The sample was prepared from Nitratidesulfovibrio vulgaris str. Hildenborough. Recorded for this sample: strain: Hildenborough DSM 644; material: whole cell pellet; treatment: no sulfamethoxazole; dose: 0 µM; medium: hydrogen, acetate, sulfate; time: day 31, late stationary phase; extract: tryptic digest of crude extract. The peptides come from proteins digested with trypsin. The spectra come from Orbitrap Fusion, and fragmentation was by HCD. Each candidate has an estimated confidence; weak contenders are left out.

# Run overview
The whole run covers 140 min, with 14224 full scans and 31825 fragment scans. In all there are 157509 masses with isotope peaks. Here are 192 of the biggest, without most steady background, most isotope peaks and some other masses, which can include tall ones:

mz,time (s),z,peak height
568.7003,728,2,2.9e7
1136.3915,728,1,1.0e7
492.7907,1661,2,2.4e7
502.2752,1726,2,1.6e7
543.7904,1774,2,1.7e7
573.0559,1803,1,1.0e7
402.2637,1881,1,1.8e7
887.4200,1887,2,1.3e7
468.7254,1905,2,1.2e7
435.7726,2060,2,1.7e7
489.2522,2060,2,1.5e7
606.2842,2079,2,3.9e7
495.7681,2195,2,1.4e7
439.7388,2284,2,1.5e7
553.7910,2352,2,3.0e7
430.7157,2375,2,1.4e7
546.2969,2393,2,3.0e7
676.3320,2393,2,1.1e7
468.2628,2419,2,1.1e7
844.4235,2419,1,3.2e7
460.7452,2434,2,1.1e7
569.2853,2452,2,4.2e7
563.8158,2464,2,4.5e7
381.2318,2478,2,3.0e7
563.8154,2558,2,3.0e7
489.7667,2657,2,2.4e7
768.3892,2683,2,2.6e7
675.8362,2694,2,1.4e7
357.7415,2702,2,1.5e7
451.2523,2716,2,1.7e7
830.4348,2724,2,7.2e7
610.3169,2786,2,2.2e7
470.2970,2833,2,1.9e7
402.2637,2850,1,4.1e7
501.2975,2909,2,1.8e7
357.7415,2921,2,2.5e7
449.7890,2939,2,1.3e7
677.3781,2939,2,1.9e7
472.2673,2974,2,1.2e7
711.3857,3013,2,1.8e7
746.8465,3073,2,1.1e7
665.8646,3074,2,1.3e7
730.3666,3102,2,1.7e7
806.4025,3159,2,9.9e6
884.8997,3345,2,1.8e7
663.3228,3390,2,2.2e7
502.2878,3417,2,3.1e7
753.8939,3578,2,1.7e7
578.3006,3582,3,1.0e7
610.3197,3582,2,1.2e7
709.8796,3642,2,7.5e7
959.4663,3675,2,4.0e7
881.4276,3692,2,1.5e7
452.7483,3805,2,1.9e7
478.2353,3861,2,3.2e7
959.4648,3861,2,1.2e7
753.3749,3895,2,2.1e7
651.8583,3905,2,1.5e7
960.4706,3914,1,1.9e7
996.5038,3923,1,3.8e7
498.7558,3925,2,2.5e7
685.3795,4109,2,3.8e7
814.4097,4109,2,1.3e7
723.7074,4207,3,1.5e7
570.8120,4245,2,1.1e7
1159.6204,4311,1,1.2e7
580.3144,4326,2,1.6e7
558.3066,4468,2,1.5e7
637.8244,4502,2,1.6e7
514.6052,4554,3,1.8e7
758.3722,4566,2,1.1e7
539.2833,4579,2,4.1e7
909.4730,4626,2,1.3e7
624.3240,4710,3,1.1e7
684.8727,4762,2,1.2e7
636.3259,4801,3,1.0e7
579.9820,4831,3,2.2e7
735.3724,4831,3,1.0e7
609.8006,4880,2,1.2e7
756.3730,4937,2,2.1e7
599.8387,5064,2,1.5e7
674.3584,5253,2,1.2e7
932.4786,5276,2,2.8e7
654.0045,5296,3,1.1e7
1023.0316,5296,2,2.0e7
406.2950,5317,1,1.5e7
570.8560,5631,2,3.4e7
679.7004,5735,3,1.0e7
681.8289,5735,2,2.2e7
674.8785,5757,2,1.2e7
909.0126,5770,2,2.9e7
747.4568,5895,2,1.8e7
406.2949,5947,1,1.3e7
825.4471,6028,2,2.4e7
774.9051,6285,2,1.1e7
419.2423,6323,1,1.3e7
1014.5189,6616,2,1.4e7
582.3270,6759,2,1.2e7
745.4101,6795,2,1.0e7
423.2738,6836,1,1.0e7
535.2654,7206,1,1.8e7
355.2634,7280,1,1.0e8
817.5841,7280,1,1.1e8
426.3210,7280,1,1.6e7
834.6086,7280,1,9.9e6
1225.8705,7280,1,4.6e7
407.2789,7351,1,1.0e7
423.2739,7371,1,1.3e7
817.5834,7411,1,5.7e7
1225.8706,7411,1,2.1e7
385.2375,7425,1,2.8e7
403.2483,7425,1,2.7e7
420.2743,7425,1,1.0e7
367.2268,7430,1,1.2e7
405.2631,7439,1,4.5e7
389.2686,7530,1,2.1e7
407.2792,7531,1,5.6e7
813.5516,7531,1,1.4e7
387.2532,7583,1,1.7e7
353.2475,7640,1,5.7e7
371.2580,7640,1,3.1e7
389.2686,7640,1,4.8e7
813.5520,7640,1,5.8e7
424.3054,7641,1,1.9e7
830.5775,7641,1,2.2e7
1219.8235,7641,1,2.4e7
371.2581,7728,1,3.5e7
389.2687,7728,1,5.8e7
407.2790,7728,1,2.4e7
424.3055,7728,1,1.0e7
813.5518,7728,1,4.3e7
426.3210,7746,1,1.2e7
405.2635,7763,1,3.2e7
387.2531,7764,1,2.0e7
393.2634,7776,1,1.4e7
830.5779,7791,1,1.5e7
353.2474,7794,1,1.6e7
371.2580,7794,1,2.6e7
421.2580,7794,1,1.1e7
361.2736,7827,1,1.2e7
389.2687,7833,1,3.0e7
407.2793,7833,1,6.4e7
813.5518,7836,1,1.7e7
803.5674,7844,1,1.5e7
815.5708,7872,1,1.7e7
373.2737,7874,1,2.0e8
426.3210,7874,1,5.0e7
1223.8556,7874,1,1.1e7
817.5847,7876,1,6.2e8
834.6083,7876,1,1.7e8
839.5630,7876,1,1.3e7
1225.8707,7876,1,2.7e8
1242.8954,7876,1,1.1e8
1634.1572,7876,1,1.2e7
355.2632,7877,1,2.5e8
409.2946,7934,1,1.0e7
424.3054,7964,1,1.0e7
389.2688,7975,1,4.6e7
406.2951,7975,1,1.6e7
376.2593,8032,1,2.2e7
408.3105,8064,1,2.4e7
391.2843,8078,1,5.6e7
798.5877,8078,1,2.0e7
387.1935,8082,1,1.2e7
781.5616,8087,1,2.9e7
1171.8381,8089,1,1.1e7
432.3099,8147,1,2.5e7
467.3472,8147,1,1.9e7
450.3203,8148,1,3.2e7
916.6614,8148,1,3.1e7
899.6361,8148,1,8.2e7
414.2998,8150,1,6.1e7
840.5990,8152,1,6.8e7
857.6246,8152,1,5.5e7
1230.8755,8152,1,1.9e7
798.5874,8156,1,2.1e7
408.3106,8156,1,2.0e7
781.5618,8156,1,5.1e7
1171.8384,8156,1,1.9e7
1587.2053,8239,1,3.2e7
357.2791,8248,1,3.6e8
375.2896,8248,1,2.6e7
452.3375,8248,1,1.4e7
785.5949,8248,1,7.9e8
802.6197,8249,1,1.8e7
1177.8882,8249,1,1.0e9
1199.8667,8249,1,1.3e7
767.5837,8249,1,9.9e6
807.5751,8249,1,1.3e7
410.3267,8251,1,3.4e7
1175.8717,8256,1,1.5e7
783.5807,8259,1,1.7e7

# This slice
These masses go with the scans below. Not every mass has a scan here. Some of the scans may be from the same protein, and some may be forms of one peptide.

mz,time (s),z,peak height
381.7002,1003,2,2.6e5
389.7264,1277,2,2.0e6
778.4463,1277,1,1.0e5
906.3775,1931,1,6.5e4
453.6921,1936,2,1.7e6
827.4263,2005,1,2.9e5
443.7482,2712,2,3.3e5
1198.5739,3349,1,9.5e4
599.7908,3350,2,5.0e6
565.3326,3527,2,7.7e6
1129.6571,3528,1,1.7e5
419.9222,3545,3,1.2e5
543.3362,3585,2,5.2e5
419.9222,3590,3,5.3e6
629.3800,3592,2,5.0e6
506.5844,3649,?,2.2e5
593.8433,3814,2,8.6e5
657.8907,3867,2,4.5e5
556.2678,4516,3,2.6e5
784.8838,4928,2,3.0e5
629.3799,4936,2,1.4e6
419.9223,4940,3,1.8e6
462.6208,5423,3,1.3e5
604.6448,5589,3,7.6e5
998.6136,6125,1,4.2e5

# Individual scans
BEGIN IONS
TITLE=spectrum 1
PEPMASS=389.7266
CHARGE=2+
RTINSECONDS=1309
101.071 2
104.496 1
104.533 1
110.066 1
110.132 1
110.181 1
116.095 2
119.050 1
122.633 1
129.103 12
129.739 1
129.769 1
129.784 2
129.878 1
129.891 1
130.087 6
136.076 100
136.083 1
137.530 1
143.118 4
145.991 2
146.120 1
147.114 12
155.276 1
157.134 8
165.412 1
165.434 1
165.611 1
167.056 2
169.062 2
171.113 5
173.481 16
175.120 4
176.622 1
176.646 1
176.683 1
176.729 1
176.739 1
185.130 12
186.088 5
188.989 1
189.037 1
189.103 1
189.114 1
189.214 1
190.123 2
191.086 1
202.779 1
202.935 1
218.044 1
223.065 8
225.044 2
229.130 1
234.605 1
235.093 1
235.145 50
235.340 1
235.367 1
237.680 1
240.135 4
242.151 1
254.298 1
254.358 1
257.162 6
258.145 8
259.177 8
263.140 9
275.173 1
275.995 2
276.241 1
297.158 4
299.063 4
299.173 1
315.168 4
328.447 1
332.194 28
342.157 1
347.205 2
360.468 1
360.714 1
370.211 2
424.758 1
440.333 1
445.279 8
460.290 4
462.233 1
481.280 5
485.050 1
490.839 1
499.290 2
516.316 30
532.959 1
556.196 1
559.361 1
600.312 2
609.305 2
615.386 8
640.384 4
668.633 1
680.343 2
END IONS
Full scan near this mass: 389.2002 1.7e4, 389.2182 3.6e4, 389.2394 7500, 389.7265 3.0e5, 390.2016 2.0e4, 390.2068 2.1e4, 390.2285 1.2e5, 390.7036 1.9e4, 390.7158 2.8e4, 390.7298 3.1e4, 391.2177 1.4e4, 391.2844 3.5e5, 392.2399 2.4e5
Annotated peaks:
147.114	y1+
275.173	y2+
332.194	y3+
445.279	y4+
516.316	y5+
615.386	y6+
263.140	b2+
129.103	y1-H2O+
130.087	y1-NH3+
257.162	y2-H2O+
258.145	y2-NH3+
315.168	y3-NH3+
499.290	y5-NH3+
235.145	a2+
143.118	internal-VA-CO
157.134	internal-AI-CO
171.113	internal-VA
185.130	internal-AI
186.088	internal-GQ
242.151	internal-AIG
299.173	internal-IGQ
370.211	internal-AIGQ
101.071	Imm-Q
136.076	Imm-Y
Putative peptide: YVAIGQK
Certainty: high, 99%

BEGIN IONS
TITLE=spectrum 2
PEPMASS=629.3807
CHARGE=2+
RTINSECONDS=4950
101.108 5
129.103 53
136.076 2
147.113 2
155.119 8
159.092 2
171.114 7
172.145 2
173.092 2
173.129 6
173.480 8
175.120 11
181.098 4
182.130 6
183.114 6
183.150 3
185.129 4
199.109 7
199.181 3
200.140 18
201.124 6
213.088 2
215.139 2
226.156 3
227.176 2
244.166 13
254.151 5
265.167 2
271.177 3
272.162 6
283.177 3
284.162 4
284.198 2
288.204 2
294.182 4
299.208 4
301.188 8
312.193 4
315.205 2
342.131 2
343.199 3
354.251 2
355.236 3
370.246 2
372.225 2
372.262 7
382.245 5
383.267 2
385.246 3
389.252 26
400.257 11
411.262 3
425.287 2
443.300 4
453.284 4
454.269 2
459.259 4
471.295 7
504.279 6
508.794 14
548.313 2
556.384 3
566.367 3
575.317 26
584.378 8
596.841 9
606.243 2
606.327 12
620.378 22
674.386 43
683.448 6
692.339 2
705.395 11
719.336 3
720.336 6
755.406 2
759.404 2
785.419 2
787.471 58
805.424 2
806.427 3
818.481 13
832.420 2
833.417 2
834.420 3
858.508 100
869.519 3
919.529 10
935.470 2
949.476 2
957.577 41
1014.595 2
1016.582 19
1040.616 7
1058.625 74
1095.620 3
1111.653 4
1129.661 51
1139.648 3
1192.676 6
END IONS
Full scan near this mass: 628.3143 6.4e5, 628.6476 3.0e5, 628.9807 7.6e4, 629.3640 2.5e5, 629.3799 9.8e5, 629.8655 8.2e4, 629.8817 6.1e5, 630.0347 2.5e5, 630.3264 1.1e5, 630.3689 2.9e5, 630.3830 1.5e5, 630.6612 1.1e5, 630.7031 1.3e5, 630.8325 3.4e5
Annotated peaks:
175.120	y1+
288.204	y2+
389.252	y3+
504.279	y4+
575.317	y5+
674.386	y6+
787.471	y7+
858.508	y8+
957.577	y9+
1058.625	y10+
1129.661	y11+
200.140	b2+
301.188	b3+
400.257	b4+
471.295	b5+
584.378	b6+
683.448	b7+
869.519	b9+
271.177	y2-NH3+
372.225	y3-NH3+
1040.616	y10-H2O+
1111.653	y11-H2O+
182.130	b2-H2O+
183.114	b2-NH3+
283.177	b3-H2O+
284.162	b3-NH3+
382.245	b4-H2O+
453.284	b5-H2O+
454.269	b5-NH3+
566.367	b6-H2O+
101.108	a1+
172.145	a2+
372.262	a4+
443.300	a5+
556.384	a6+
620.378	precursor-H2O++
171.114	internal-VA
173.092	internal-AT
173.129	internal-TV-CO
185.129	internal-AL
201.124	internal-TV
215.139	internal-TL
254.151	internal-ATV-H2O
272.162	internal-ATV
284.198	internal-VAL
343.199	internal-ATVA
355.236	internal-ALVA
383.267	internal-VALV
385.246	internal-TVAL
Putative peptide: KATVALVADTLR
Certainty: high, 99%

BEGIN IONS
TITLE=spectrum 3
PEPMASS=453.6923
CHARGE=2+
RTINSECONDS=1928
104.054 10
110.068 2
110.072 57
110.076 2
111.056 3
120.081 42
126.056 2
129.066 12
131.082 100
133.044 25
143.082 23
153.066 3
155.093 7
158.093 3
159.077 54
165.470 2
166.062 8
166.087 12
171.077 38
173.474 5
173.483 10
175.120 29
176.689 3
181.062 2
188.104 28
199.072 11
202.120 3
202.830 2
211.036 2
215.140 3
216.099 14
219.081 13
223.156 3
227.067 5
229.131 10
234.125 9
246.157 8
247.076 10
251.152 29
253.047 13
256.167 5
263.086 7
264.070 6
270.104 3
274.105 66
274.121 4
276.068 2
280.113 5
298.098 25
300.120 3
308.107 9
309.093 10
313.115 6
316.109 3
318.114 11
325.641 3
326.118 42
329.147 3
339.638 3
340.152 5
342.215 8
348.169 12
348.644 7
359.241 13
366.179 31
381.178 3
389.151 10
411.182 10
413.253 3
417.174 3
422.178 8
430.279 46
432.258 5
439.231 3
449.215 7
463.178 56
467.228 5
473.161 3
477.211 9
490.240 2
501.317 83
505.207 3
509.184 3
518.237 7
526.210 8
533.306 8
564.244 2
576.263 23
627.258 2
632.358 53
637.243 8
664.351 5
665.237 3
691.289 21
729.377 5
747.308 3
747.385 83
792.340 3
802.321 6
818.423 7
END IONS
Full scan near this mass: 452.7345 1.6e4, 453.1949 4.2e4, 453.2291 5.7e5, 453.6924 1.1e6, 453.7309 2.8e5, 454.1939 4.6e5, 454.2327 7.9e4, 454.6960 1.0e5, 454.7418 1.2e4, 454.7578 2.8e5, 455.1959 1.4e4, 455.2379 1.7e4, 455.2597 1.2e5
Annotated peaks:
166.087	y1+
326.118	y2+
463.178	y3+
576.263	y4+
691.289	y5+
792.340	y6+
216.099	b2+
308.107	y2-H2O+
199.072	b2-NH3+
313.115	b3-H2O+
564.244	b5-NH3+
188.104	a2+
366.179	internal-DIH
411.182	internal-IHC[Carbamidomethyl]
467.228	internal-TDIH
526.210	internal-DIHC[Carbamidomethyl]
110.072	Imm-H
120.081	Imm-F
133.044	Imm-C(cam)
Putative peptide: NTDIHC[Carbamidomethyl]F
Certainty: high, 99%

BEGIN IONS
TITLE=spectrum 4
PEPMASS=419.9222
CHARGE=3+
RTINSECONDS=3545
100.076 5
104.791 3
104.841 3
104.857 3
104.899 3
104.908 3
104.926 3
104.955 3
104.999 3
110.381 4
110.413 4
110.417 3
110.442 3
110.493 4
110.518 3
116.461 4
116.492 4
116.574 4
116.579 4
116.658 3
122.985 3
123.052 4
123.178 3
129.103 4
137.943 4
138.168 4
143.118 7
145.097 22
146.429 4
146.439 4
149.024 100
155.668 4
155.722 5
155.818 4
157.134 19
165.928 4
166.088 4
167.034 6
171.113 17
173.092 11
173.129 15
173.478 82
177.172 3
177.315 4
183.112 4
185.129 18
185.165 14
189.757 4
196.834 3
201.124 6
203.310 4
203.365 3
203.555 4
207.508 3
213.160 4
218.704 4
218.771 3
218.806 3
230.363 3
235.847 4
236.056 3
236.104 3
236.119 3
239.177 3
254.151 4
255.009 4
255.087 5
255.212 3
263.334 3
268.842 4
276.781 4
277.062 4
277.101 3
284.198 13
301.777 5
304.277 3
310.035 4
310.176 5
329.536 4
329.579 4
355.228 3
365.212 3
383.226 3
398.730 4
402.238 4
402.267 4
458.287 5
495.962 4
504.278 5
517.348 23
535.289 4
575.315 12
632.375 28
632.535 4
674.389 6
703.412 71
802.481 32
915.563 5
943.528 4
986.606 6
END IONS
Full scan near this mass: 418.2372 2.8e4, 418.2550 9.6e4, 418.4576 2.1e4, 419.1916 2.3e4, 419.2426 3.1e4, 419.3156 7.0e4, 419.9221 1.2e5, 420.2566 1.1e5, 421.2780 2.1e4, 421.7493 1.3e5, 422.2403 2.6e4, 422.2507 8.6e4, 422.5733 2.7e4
Annotated peaks:
517.348	y4+
632.375	y5+
703.412	y6+
802.481	y7+
915.563	y8+
458.287	y8++
986.606	y9+
173.092	b2+
129.103	y1-H2O+
254.151	b3-H2O+
145.097	a2+
284.198	internal-VAL
Putative peptide: ATVALVADTLRK
Certainty: high, 99%

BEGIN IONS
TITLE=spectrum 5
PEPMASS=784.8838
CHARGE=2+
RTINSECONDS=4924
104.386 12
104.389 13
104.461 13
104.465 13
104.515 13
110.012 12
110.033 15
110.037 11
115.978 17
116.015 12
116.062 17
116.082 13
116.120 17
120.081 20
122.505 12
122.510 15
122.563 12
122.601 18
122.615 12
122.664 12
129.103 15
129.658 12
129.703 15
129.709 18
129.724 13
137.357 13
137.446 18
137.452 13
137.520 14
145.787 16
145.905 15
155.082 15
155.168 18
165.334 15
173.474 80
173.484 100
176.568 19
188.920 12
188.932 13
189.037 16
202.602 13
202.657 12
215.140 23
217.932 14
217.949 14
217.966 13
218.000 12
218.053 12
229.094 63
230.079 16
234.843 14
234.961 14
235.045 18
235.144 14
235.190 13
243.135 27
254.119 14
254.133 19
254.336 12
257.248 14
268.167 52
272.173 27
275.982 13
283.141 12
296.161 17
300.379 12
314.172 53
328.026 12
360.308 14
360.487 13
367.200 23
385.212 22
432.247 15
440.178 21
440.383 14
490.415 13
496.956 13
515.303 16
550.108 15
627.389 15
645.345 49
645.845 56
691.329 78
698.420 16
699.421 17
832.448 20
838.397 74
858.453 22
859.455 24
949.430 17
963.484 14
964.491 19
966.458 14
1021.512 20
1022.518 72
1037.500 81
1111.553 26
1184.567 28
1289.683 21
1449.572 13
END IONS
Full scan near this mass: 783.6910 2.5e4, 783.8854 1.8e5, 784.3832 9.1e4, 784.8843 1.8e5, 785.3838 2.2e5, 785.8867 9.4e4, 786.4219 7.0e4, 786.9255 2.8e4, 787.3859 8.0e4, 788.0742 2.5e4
Annotated peaks:
432.247	y3+
691.329	y6+
838.397	y7+
966.458	y8+
1037.500	y9+
1184.567	y10+
243.135	b2+
314.172	b3+
385.212	b4+
129.103	y1-H2O+
949.430	y8-NH3+
296.161	b3-H2O+
367.200	b4-H2O+
215.140	a2+
120.081	Imm-F
Putative peptide: ELAAFAQFGSDLD[Carbamidomethyl]K
Certainty: medium, 70%

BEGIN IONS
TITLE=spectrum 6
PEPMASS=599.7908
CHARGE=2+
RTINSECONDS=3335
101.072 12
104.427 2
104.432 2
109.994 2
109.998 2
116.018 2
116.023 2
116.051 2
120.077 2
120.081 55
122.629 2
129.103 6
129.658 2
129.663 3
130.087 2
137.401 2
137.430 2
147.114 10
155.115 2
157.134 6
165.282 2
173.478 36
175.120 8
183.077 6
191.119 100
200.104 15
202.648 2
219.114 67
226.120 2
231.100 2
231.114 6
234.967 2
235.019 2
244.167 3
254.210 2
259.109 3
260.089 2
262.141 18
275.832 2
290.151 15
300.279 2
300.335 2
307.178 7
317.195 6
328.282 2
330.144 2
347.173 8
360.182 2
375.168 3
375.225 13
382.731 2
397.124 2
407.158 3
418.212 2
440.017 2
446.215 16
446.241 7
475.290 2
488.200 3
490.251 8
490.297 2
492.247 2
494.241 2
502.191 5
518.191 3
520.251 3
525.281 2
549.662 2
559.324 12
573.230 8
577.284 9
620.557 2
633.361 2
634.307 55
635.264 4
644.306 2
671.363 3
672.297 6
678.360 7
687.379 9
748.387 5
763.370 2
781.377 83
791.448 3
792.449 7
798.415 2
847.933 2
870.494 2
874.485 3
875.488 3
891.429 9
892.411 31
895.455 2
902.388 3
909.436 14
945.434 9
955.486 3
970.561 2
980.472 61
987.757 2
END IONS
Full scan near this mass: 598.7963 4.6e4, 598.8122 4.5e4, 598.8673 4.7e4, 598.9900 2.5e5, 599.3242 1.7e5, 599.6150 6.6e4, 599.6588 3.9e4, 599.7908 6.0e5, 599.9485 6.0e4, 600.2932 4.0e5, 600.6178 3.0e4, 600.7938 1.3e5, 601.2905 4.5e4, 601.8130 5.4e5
Annotated peaks:
147.114	y1+
262.141	y2+
375.225	y3+
490.251	y4+
577.284	y5+
634.307	y6+
781.377	y7+
909.436	y8+
980.472	y9+
219.114	b2+
290.151	b3+
418.212	b4+
129.103	y1-H2O+
130.087	y1-NH3+
763.370	y7-H2O+
891.429	y8-H2O+
892.411	y8-NH3+
446.215	y8-H2O++
191.119	a2+
200.104	internal-AQ
260.089	internal-GSD
347.173	internal-FAQ
407.158	internal-FGSD
494.241	internal-FAQF
101.072	Imm-Q
120.081	Imm-F
Putative peptide: AFAQFGSDLDK
Certainty: high, 99%

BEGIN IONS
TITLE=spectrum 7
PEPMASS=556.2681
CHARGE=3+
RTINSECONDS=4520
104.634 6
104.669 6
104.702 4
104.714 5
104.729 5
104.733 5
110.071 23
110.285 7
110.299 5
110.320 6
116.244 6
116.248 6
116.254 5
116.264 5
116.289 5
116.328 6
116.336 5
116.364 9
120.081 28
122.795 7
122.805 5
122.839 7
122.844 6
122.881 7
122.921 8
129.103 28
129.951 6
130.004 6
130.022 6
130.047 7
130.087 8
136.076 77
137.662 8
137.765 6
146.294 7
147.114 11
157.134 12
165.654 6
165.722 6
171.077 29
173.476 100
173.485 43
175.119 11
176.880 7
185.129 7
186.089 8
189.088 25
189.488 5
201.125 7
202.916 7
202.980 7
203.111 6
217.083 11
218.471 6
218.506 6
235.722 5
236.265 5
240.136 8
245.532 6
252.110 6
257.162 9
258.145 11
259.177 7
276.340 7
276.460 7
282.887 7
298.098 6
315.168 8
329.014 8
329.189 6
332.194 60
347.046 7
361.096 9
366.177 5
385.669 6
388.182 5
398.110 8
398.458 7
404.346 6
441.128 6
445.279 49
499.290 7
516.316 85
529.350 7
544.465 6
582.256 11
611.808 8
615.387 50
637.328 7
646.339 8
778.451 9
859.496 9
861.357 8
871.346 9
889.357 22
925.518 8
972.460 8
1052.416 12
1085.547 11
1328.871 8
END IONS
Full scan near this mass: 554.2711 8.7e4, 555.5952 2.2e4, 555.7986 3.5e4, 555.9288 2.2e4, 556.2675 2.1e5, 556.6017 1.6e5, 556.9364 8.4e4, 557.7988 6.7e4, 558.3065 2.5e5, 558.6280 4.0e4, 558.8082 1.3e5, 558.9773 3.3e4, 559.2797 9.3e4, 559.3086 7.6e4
Against scan 1, the neutral mass is about 888.34 Da heavier. Shared peaks include that scan's y1+, y3+, y4+, y5+ and y6+.
Annotated peaks:
147.114	y1+
332.194	y3+
445.279	y4+
516.316	y5+
615.387	y6+
778.451	y7+
925.518	y8+
1085.547	y9+
611.808	y10++
217.083	b2+
582.256	b5+
889.357	b7+
1052.416	b8+
129.103	y1-H2O+
130.087	y1-NH3+
257.162	y2-H2O+
258.145	y2-NH3+
315.168	y3-NH3+
499.290	y5-NH3+
871.346	b7-H2O+
189.088	a2+
861.357	a7+
157.134	internal-AI-CO
185.129	internal-AI
186.089	internal-GQ
298.098	internal-HC[Carbamidomethyl]
366.177	internal-DIH
110.071	Imm-H
120.081	Imm-F
136.076	Imm-Y
Putative peptide: N[Deamidated]TDIHC[Carbamidomethyl]FYVAIGQK
Certainty: high, 98%

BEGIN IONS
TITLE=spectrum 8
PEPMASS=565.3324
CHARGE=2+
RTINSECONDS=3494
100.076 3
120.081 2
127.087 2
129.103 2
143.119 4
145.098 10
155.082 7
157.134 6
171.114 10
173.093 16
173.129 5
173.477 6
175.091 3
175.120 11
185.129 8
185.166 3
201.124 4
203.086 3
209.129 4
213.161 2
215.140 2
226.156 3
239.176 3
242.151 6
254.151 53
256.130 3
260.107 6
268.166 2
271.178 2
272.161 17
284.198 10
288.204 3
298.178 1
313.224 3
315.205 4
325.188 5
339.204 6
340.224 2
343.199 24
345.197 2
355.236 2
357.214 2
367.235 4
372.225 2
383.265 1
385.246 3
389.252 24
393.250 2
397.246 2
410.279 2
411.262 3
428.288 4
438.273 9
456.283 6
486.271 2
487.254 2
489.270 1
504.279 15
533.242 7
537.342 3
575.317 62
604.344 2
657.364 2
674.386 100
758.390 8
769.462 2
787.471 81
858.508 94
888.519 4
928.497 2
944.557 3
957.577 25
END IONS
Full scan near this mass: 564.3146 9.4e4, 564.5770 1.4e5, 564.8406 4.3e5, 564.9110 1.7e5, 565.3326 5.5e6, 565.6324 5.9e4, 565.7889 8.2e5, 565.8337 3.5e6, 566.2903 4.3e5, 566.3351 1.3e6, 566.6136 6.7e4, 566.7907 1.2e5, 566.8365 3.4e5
Relative to scan 4, this peptide measures about 128.09 Da lighter. Recurring here: that scan's b2+. Shifted by that mass: scan 4's y4+ to 389.252 (y3+ here), y5+ to 504.279 (y4+ here), y6+ to 575.317 (y5+ here), y7+ to 674.386 (y6+ here), y8+ to 787.471 (y7+ here).
Annotated peaks:
175.120	y1+
288.204	y2+
389.252	y3+
504.279	y4+
575.317	y5+
674.386	y6+
787.471	y7+
858.508	y8+
957.577	y9+
173.093	b2+
272.161	b3+
343.199	b4+
456.283	b5+
271.178	y2-NH3+
372.225	y3-NH3+
486.271	y4-H2O+
487.254	y4-NH3+
657.364	y6-NH3+
769.462	y7-H2O+
155.082	b2-H2O+
254.151	b3-H2O+
325.188	b4-H2O+
438.273	b5-H2O+
537.342	b6-H2O+
145.098	a2+
315.205	a4+
428.288	a5+
143.119	internal-VA-CO
157.134	internal-AL-CO
171.114	internal-VA
173.129	internal-TV-CO
185.129	internal-AL
185.166	internal-LV-CO
201.124	internal-TV
213.161	internal-LV
215.140	internal-TL
284.198	internal-VAL
355.236	internal-ALVA
383.265	internal-VALV
385.246	internal-TVAL
Putative peptide: ATVALVADTLR
Certainty: high, 99%

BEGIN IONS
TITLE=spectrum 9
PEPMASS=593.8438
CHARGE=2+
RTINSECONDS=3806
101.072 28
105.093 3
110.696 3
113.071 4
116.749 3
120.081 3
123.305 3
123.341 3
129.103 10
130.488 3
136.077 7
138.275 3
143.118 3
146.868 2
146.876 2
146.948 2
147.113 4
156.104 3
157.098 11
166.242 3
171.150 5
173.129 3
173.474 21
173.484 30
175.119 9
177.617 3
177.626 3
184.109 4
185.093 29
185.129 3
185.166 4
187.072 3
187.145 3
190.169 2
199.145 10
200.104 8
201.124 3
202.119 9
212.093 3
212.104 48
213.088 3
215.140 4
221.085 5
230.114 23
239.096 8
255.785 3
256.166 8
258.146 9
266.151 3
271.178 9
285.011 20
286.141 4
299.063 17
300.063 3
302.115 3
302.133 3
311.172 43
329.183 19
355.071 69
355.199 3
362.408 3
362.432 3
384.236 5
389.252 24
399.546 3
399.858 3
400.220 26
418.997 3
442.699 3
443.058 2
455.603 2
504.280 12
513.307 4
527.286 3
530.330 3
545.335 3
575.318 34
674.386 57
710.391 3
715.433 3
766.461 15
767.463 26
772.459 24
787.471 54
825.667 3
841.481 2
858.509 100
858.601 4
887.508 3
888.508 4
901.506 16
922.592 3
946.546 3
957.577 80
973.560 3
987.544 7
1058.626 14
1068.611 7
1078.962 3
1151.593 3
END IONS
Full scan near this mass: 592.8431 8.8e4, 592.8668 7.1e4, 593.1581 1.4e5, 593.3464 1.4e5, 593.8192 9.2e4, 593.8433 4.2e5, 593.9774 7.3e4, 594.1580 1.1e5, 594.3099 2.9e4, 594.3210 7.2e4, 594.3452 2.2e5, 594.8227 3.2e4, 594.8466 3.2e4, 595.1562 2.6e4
Compared with scan 8, this peptide measures about 57.02 Da heavier. Shared peaks include that scan's y1+, y3+, y4+, y5+, y6+, y7+, y8+ and y9+. Moved by the same mass: scan 8's b2+ to 230.114, b3+ to 329.183, b4+ to 400.220, b5+ to 513.307.
Annotated peaks:
175.119	y1+
389.252	y3+
504.280	y4+
575.318	y5+
674.386	y6+
787.471	y7+
858.509	y8+
957.577	y9+
1058.626	y10+
230.114	b2+
329.183	b3+
400.220	b4+
513.307	b5+
271.178	y2-NH3+
841.481	y8-NH3+
212.104	b2-H2O+
311.172	b3-H2O+
101.072	a1+
202.119	a2+
173.129	internal-TV-CO
185.129	internal-AL
187.072	internal-AD
187.145	internal-TL-CO
201.124	internal-TV
215.140	internal-TL
286.141	internal-VAD
Putative peptide: [Carbamidomethyl]-ATVALVADTLR
Certainty: fairly high, 90%

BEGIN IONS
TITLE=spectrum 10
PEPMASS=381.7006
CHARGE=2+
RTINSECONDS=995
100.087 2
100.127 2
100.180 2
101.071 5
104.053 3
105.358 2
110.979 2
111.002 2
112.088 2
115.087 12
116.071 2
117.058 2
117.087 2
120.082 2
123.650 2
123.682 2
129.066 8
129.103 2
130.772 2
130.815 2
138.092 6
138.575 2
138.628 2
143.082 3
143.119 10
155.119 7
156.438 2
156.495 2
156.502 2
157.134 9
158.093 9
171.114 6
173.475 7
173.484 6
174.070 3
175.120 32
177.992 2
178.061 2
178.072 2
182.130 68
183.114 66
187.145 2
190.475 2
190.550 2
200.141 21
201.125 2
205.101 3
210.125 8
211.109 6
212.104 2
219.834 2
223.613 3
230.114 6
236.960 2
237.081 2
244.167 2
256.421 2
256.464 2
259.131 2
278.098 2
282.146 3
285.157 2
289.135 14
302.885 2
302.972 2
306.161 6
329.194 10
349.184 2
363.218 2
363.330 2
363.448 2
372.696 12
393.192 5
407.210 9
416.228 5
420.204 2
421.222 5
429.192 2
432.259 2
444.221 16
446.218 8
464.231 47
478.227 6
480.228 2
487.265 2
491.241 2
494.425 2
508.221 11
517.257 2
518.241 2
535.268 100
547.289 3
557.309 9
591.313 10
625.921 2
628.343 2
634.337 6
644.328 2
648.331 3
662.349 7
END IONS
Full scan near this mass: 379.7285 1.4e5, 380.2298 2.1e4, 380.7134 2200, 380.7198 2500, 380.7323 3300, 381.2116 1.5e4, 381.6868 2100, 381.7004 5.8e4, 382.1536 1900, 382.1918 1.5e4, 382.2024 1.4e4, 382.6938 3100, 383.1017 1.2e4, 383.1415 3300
Annotated peaks:
175.120	y1+
306.161	y2+
407.210	y3+
464.231	y4+
535.268	y5+
634.337	y6+
158.093	y1-NH3+
289.135	y2-NH3+
446.218	y4-H2O+
223.613	y4-H2O++
517.257	y5-H2O+
518.241	y5-NH3+
259.131	y5-H2O++
210.125	b2-H2O+
211.109	b2-NH3+
282.146	b3-NH3+
101.071	a1+
200.141	a2+
372.696	precursor-H2O++
129.066	internal-AG
143.119	internal-VA-CO
171.114	internal-VA
212.104	internal-AGT-H2O
230.114	internal-AGT
104.053	Imm-M
112.088	Imm-R-NH3
Putative peptide: QVAGTMR
Certainty: high, 99%

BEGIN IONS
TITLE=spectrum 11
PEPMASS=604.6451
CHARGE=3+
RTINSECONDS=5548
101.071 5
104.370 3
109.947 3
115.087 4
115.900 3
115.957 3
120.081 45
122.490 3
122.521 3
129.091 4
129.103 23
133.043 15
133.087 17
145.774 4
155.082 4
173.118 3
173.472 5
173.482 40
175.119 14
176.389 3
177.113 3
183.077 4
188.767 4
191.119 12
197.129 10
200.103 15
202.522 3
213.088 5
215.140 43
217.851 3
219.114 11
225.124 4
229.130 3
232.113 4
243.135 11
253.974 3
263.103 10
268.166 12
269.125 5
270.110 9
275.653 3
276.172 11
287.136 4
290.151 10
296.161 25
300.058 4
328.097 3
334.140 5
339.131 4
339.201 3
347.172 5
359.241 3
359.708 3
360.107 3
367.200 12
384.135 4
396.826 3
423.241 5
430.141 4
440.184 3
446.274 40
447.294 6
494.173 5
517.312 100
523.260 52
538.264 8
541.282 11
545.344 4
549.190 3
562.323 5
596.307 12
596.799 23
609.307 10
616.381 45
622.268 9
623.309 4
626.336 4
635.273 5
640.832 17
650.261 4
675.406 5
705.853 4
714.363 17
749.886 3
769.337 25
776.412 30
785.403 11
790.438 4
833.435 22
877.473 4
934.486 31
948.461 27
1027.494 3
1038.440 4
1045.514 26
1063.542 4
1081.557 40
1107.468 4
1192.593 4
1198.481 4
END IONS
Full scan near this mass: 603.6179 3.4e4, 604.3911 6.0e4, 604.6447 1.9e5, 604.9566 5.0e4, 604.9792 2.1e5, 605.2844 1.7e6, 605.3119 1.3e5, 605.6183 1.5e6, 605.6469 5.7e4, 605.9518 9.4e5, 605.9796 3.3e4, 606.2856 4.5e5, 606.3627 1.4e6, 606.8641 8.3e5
Annotated peaks:
447.294	y4+
562.323	y5+
675.406	y6+
790.438	y7+
877.473	y8+
934.486	y9+
1081.557	y10+
541.282	y10++
640.832	y12++
714.363	y13++
749.886	y14++
785.403	y15++
243.135	b2+
129.103	y1-H2O+
1063.542	y10-H2O+
1192.593	y11-NH3+
596.307	y11-H2O++
596.799	y11-NH3++
705.853	y13-NH3++
833.435	y16-NH3++
225.124	b2-H2O+
296.161	b3-H2O+
367.200	b4-H2O+
215.140	a2+
290.151	internal-AAF
347.172	internal-FAQ
101.071	Imm-Q
120.081	Imm-F
Putative peptide: ELAAFAQFGSDLDKATK
Certainty: high, 99%

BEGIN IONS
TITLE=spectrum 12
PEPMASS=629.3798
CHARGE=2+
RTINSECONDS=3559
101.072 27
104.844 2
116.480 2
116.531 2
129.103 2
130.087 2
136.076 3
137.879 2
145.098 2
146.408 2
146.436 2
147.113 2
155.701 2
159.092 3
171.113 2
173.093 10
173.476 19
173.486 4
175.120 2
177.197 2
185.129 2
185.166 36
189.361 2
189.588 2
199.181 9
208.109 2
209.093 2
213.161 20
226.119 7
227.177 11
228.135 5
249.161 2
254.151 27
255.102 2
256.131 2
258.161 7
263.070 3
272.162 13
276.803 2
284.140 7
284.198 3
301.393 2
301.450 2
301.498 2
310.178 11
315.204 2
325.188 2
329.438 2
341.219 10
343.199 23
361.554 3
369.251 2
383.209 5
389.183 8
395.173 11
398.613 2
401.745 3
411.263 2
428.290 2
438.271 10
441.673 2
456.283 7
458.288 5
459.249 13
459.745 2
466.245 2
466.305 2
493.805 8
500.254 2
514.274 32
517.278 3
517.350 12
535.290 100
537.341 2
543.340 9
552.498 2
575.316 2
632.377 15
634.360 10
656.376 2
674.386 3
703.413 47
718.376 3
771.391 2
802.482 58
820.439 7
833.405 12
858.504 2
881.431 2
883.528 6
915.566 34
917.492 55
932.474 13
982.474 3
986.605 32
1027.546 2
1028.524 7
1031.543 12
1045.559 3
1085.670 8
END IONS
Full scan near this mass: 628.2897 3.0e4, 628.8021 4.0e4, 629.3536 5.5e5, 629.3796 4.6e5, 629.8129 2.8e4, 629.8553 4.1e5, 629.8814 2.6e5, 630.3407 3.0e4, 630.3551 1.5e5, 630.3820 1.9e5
The same neutral mass as scan 4, in a different charge state and at about the same time. Recurring here: scan 4's b2+, y4+, y5+, y6+, y7+, y8+, y8++ and y9+.
Annotated peaks:
147.113	y1+
517.350	y4+
632.377	y5+
703.413	y6+
802.482	y7+
401.745	y7++
915.566	y8+
458.288	y8++
986.605	y9+
493.805	y9++
1085.670	y10+
543.340	y10++
173.093	b2+
272.162	b3+
343.199	b4+
456.283	b5+
129.103	y1-H2O+
130.087	y1-NH3+
254.151	b3-H2O+
325.188	b4-H2O+
438.271	b5-H2O+
537.341	b6-H2O+
145.098	a2+
315.204	a4+
428.290	a5+
284.198	internal-VAL
Putative peptide: ATVALVADTLRK
Certainty: high, 99%
Probable second peptide in the scan: LVQPWVPQYK (2+, m/z 629.35): b2+ 213.161, y2+ 310.178, b3+ 341.219, y4+ 535.290, y5+ 634.360, y6+ 820.439, y7+ 917.492, y8+ 1045.559

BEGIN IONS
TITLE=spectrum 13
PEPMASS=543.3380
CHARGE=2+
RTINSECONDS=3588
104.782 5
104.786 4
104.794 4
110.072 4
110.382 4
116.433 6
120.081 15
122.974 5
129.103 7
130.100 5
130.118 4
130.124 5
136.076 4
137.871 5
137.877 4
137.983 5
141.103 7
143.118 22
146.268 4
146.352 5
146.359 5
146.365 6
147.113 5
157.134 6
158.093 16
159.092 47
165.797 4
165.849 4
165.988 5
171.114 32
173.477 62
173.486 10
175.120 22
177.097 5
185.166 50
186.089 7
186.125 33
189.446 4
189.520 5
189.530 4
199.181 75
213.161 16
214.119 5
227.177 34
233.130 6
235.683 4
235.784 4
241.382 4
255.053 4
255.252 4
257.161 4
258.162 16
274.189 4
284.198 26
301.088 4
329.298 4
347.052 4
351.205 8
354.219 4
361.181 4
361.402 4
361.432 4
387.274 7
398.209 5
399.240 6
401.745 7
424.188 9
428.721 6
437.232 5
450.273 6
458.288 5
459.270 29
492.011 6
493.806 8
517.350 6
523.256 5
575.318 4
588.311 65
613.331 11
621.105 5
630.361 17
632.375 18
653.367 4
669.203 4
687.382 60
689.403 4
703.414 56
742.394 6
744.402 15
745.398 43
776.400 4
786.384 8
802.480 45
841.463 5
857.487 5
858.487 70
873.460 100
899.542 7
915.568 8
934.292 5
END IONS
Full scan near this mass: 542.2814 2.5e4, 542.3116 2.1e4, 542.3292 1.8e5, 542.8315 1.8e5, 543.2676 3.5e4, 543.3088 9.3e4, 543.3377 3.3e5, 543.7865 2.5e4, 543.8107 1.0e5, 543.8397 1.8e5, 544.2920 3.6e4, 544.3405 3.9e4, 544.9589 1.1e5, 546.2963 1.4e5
Compared with scan 4, the neutral mass is about 172.08 Da lighter. The peaks in common include that scan's y4+, y5+, y6+, y7+, y8+ and y8++.
Annotated peaks:
147.113	y1+
517.350	y4+
632.375	y5+
703.414	y6+
802.480	y7+
401.745	y7++
915.568	y8+
458.288	y8++
493.806	y9++
171.114	b2+
284.198	b3+
129.103	y1-H2O+
143.118	a2+
Putative peptide: VALVADTLRK
Certainty: high, 99%

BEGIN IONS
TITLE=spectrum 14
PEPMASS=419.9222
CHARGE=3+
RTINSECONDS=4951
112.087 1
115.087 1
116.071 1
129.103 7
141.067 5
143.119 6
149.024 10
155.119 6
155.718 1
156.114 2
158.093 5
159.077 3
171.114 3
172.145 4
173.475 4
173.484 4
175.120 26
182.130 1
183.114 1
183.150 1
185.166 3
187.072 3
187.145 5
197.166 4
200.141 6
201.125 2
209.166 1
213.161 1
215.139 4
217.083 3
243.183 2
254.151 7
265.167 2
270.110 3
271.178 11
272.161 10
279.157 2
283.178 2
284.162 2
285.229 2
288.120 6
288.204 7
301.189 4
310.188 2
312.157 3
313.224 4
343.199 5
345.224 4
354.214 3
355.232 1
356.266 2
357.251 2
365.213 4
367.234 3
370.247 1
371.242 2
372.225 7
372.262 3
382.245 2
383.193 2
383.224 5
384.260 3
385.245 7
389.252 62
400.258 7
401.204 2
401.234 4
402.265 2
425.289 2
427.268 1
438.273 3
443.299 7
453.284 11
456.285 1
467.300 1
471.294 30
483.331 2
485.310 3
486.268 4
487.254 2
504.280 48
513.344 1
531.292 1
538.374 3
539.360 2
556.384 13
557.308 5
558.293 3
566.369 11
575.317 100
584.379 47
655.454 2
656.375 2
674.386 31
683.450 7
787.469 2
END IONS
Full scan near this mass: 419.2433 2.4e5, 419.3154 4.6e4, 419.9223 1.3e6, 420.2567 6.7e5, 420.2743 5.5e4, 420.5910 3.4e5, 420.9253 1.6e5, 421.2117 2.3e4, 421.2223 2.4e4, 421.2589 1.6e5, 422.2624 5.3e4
Same neutral mass as scan 2, at another charge and at about the same time. Recurring here: scan 2's b7+, y1+, y2+, y3+, y4+, y5+, y6+ and y7+.
Annotated peaks:
175.120	y1+
288.204	y2+
389.252	y3+
504.280	y4+
575.317	y5+
674.386	y6+
787.469	y7+
200.141	b2+
301.189	b3+
400.258	b4+
471.294	b5+
584.379	b6+
683.450	b7+
158.093	y1-NH3+
271.178	y2-NH3+
371.242	y3-H2O+
372.225	y3-NH3+
486.268	y4-H2O+
487.254	y4-NH3+
557.308	y5-H2O+
558.293	y5-NH3+
279.157	y5-H2O++
656.375	y6-H2O+
182.130	b2-H2O+
183.114	b2-NH3+
283.178	b3-H2O+
284.162	b3-NH3+
382.245	b4-H2O+
453.284	b5-H2O+
566.369	b6-H2O+
172.145	a2+
372.262	a4+
443.299	a5+
556.384	a6+
655.454	a7+
143.119	internal-VA-CO
159.077	internal-AD-CO
171.114	internal-VA
185.166	internal-LV-CO
187.072	internal-AD
187.145	internal-TL-CO
201.125	internal-TV
213.161	internal-LV
215.139	internal-TL
217.083	internal-DT
254.151	internal-ATV-H2O
270.110	internal-ADT-H2O
272.161	internal-ATV
288.120	internal-ADT
343.199	internal-ATVA
385.245	internal-TVAL
401.204	internal-ADTL
112.087	Imm-R-NH3
Putative peptide: KATVALVADTLR
Certainty: high, 99%

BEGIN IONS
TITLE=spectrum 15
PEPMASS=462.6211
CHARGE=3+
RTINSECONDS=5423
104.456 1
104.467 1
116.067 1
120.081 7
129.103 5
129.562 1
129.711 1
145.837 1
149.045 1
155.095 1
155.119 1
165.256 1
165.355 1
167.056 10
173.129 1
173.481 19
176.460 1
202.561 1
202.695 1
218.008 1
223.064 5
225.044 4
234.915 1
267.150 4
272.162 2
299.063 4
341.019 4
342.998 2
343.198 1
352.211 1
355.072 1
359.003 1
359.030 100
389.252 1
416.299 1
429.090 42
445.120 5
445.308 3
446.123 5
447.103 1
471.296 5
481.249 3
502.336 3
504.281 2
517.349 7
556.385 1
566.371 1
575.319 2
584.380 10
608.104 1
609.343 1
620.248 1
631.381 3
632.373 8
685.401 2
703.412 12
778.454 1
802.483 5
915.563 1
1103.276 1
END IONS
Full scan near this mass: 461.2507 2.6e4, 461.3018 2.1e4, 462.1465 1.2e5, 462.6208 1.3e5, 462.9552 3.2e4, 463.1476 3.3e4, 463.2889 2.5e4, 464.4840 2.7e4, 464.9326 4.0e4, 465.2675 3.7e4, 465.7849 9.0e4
Compared with scan 2, the neutral mass is about 128.09 Da heavier. Recurring here: scan 2's b5+ and b6+. Moved by the same mass: scan 2's y2+ to 416.299 (y3+ here), y3+ to 517.349 (y4+ here), y4+ to 632.373 (y5+ here), y5+ to 703.412 (y6+ here), y6+ to 802.483 (y7+ here).
Annotated peaks:
416.299	y3+
517.349	y4+
632.373	y5+
703.412	y6+
352.211	y6++
802.483	y7+
915.563	y8+
471.296	b5+
584.380	b6+
129.103	y1-H2O+
685.401	y6-H2O+
566.371	b6-H2O+
556.385	a6+
Putative peptide: KATVALVADTLRK
Certainty: high, 99%
Probable second peptide in the scan: FFELLTR (2+, m/z 463.26): y3+ 389.252, y4+ 502.336, y5+ 631.381, y6+ 778.454

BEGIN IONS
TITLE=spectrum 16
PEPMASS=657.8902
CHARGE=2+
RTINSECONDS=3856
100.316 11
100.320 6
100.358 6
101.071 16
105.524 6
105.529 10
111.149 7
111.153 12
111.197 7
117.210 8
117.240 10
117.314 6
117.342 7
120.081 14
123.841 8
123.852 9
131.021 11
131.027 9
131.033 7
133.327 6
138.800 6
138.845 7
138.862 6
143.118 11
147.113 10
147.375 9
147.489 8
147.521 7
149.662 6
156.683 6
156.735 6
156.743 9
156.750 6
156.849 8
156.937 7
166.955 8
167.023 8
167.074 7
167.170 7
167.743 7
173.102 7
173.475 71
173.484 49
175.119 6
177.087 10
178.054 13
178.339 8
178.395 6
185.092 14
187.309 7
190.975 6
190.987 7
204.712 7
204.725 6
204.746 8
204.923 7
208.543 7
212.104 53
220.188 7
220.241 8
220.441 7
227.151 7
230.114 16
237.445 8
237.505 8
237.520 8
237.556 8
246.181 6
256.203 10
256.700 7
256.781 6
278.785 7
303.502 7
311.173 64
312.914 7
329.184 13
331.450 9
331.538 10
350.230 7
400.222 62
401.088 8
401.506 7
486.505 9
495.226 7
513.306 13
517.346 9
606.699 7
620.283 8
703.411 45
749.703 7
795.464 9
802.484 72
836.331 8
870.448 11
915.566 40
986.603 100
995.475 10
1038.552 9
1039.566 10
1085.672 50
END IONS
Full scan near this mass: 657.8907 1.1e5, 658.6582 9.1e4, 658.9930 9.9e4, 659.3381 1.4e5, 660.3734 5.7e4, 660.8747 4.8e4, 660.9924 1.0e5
Against scan 12, this peptide measures about 57.02 Da heavier. The peaks in common include that scan's y1+, y4+, y6+, y7+, y8+, y9+ and y10+. Moved by the same mass: scan 12's b2+ to 230.114, b3+ to 329.184, b4+ to 400.222, b5+ to 513.306.
Annotated peaks:
147.113	y1+
517.346	y4+
703.411	y6+
802.484	y7+
915.566	y8+
986.603	y9+
1085.672	y10+
230.114	b2+
329.184	b3+
400.222	b4+
513.306	b5+
212.104	b2-H2O+
311.173	b3-H2O+
101.071	a1+
Putative peptide: [Carbamidomethyl]-ATVALVADTLRK
Certainty: medium, 65%

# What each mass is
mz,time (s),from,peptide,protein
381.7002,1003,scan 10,QVAGTMR,atpA
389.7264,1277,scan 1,YVAIGQK,atpA
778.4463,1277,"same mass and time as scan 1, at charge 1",YVAIGQK,atpA
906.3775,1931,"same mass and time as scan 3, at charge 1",NTDIHC[Carbamidomethyl]F,atpA
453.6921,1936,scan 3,NTDIHC[Carbamidomethyl]F,atpA
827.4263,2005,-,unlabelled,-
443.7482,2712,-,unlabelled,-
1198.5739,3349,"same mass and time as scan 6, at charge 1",AFAQFGSDLDK,atpA
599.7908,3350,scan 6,AFAQFGSDLDK,atpA
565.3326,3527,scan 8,ATVALVADTLR,atpA
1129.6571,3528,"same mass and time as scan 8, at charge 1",ATVALVADTLR,atpA
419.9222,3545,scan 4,ATVALVADTLRK,atpA
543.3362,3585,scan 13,VALVADTLRK,atpA
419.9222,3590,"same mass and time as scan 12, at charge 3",ATVALVADTLRK,atpA
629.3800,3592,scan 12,ATVALVADTLRK,atpA
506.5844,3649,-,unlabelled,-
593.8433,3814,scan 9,[Carbamidomethyl]-ATVALVADTLR,atpA
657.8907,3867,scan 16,[Carbamidomethyl]-ATVALVADTLRK (uncertain),"atpA, if the peptide is right"
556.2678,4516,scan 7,N[Deamidated]TDIHC[Carbamidomethyl]FYVAIGQK,atpA
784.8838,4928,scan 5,ELAAFAQFGSDLD[Carbamidomethyl]K (uncertain),"atpA, if the peptide is right"
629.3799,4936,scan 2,KATVALVADTLR,atpA
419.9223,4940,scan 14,KATVALVADTLR,atpA
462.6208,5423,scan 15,KATVALVADTLRK,atpA
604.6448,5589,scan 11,ELAAFAQFGSDLDKATK,atpA
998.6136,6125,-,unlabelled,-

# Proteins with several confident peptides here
- Scans 1, 2, 3, 4, 6, 7, 8, 9, 10, 11, 12, 13, 14 and 15: 11 peptides of ATP synthase subunit alpha (atpA, Q72E02). These scans cover residues 188-214, 377-383 and 391-407 of its 502 residues. Scans 5 and 16 may belong here too.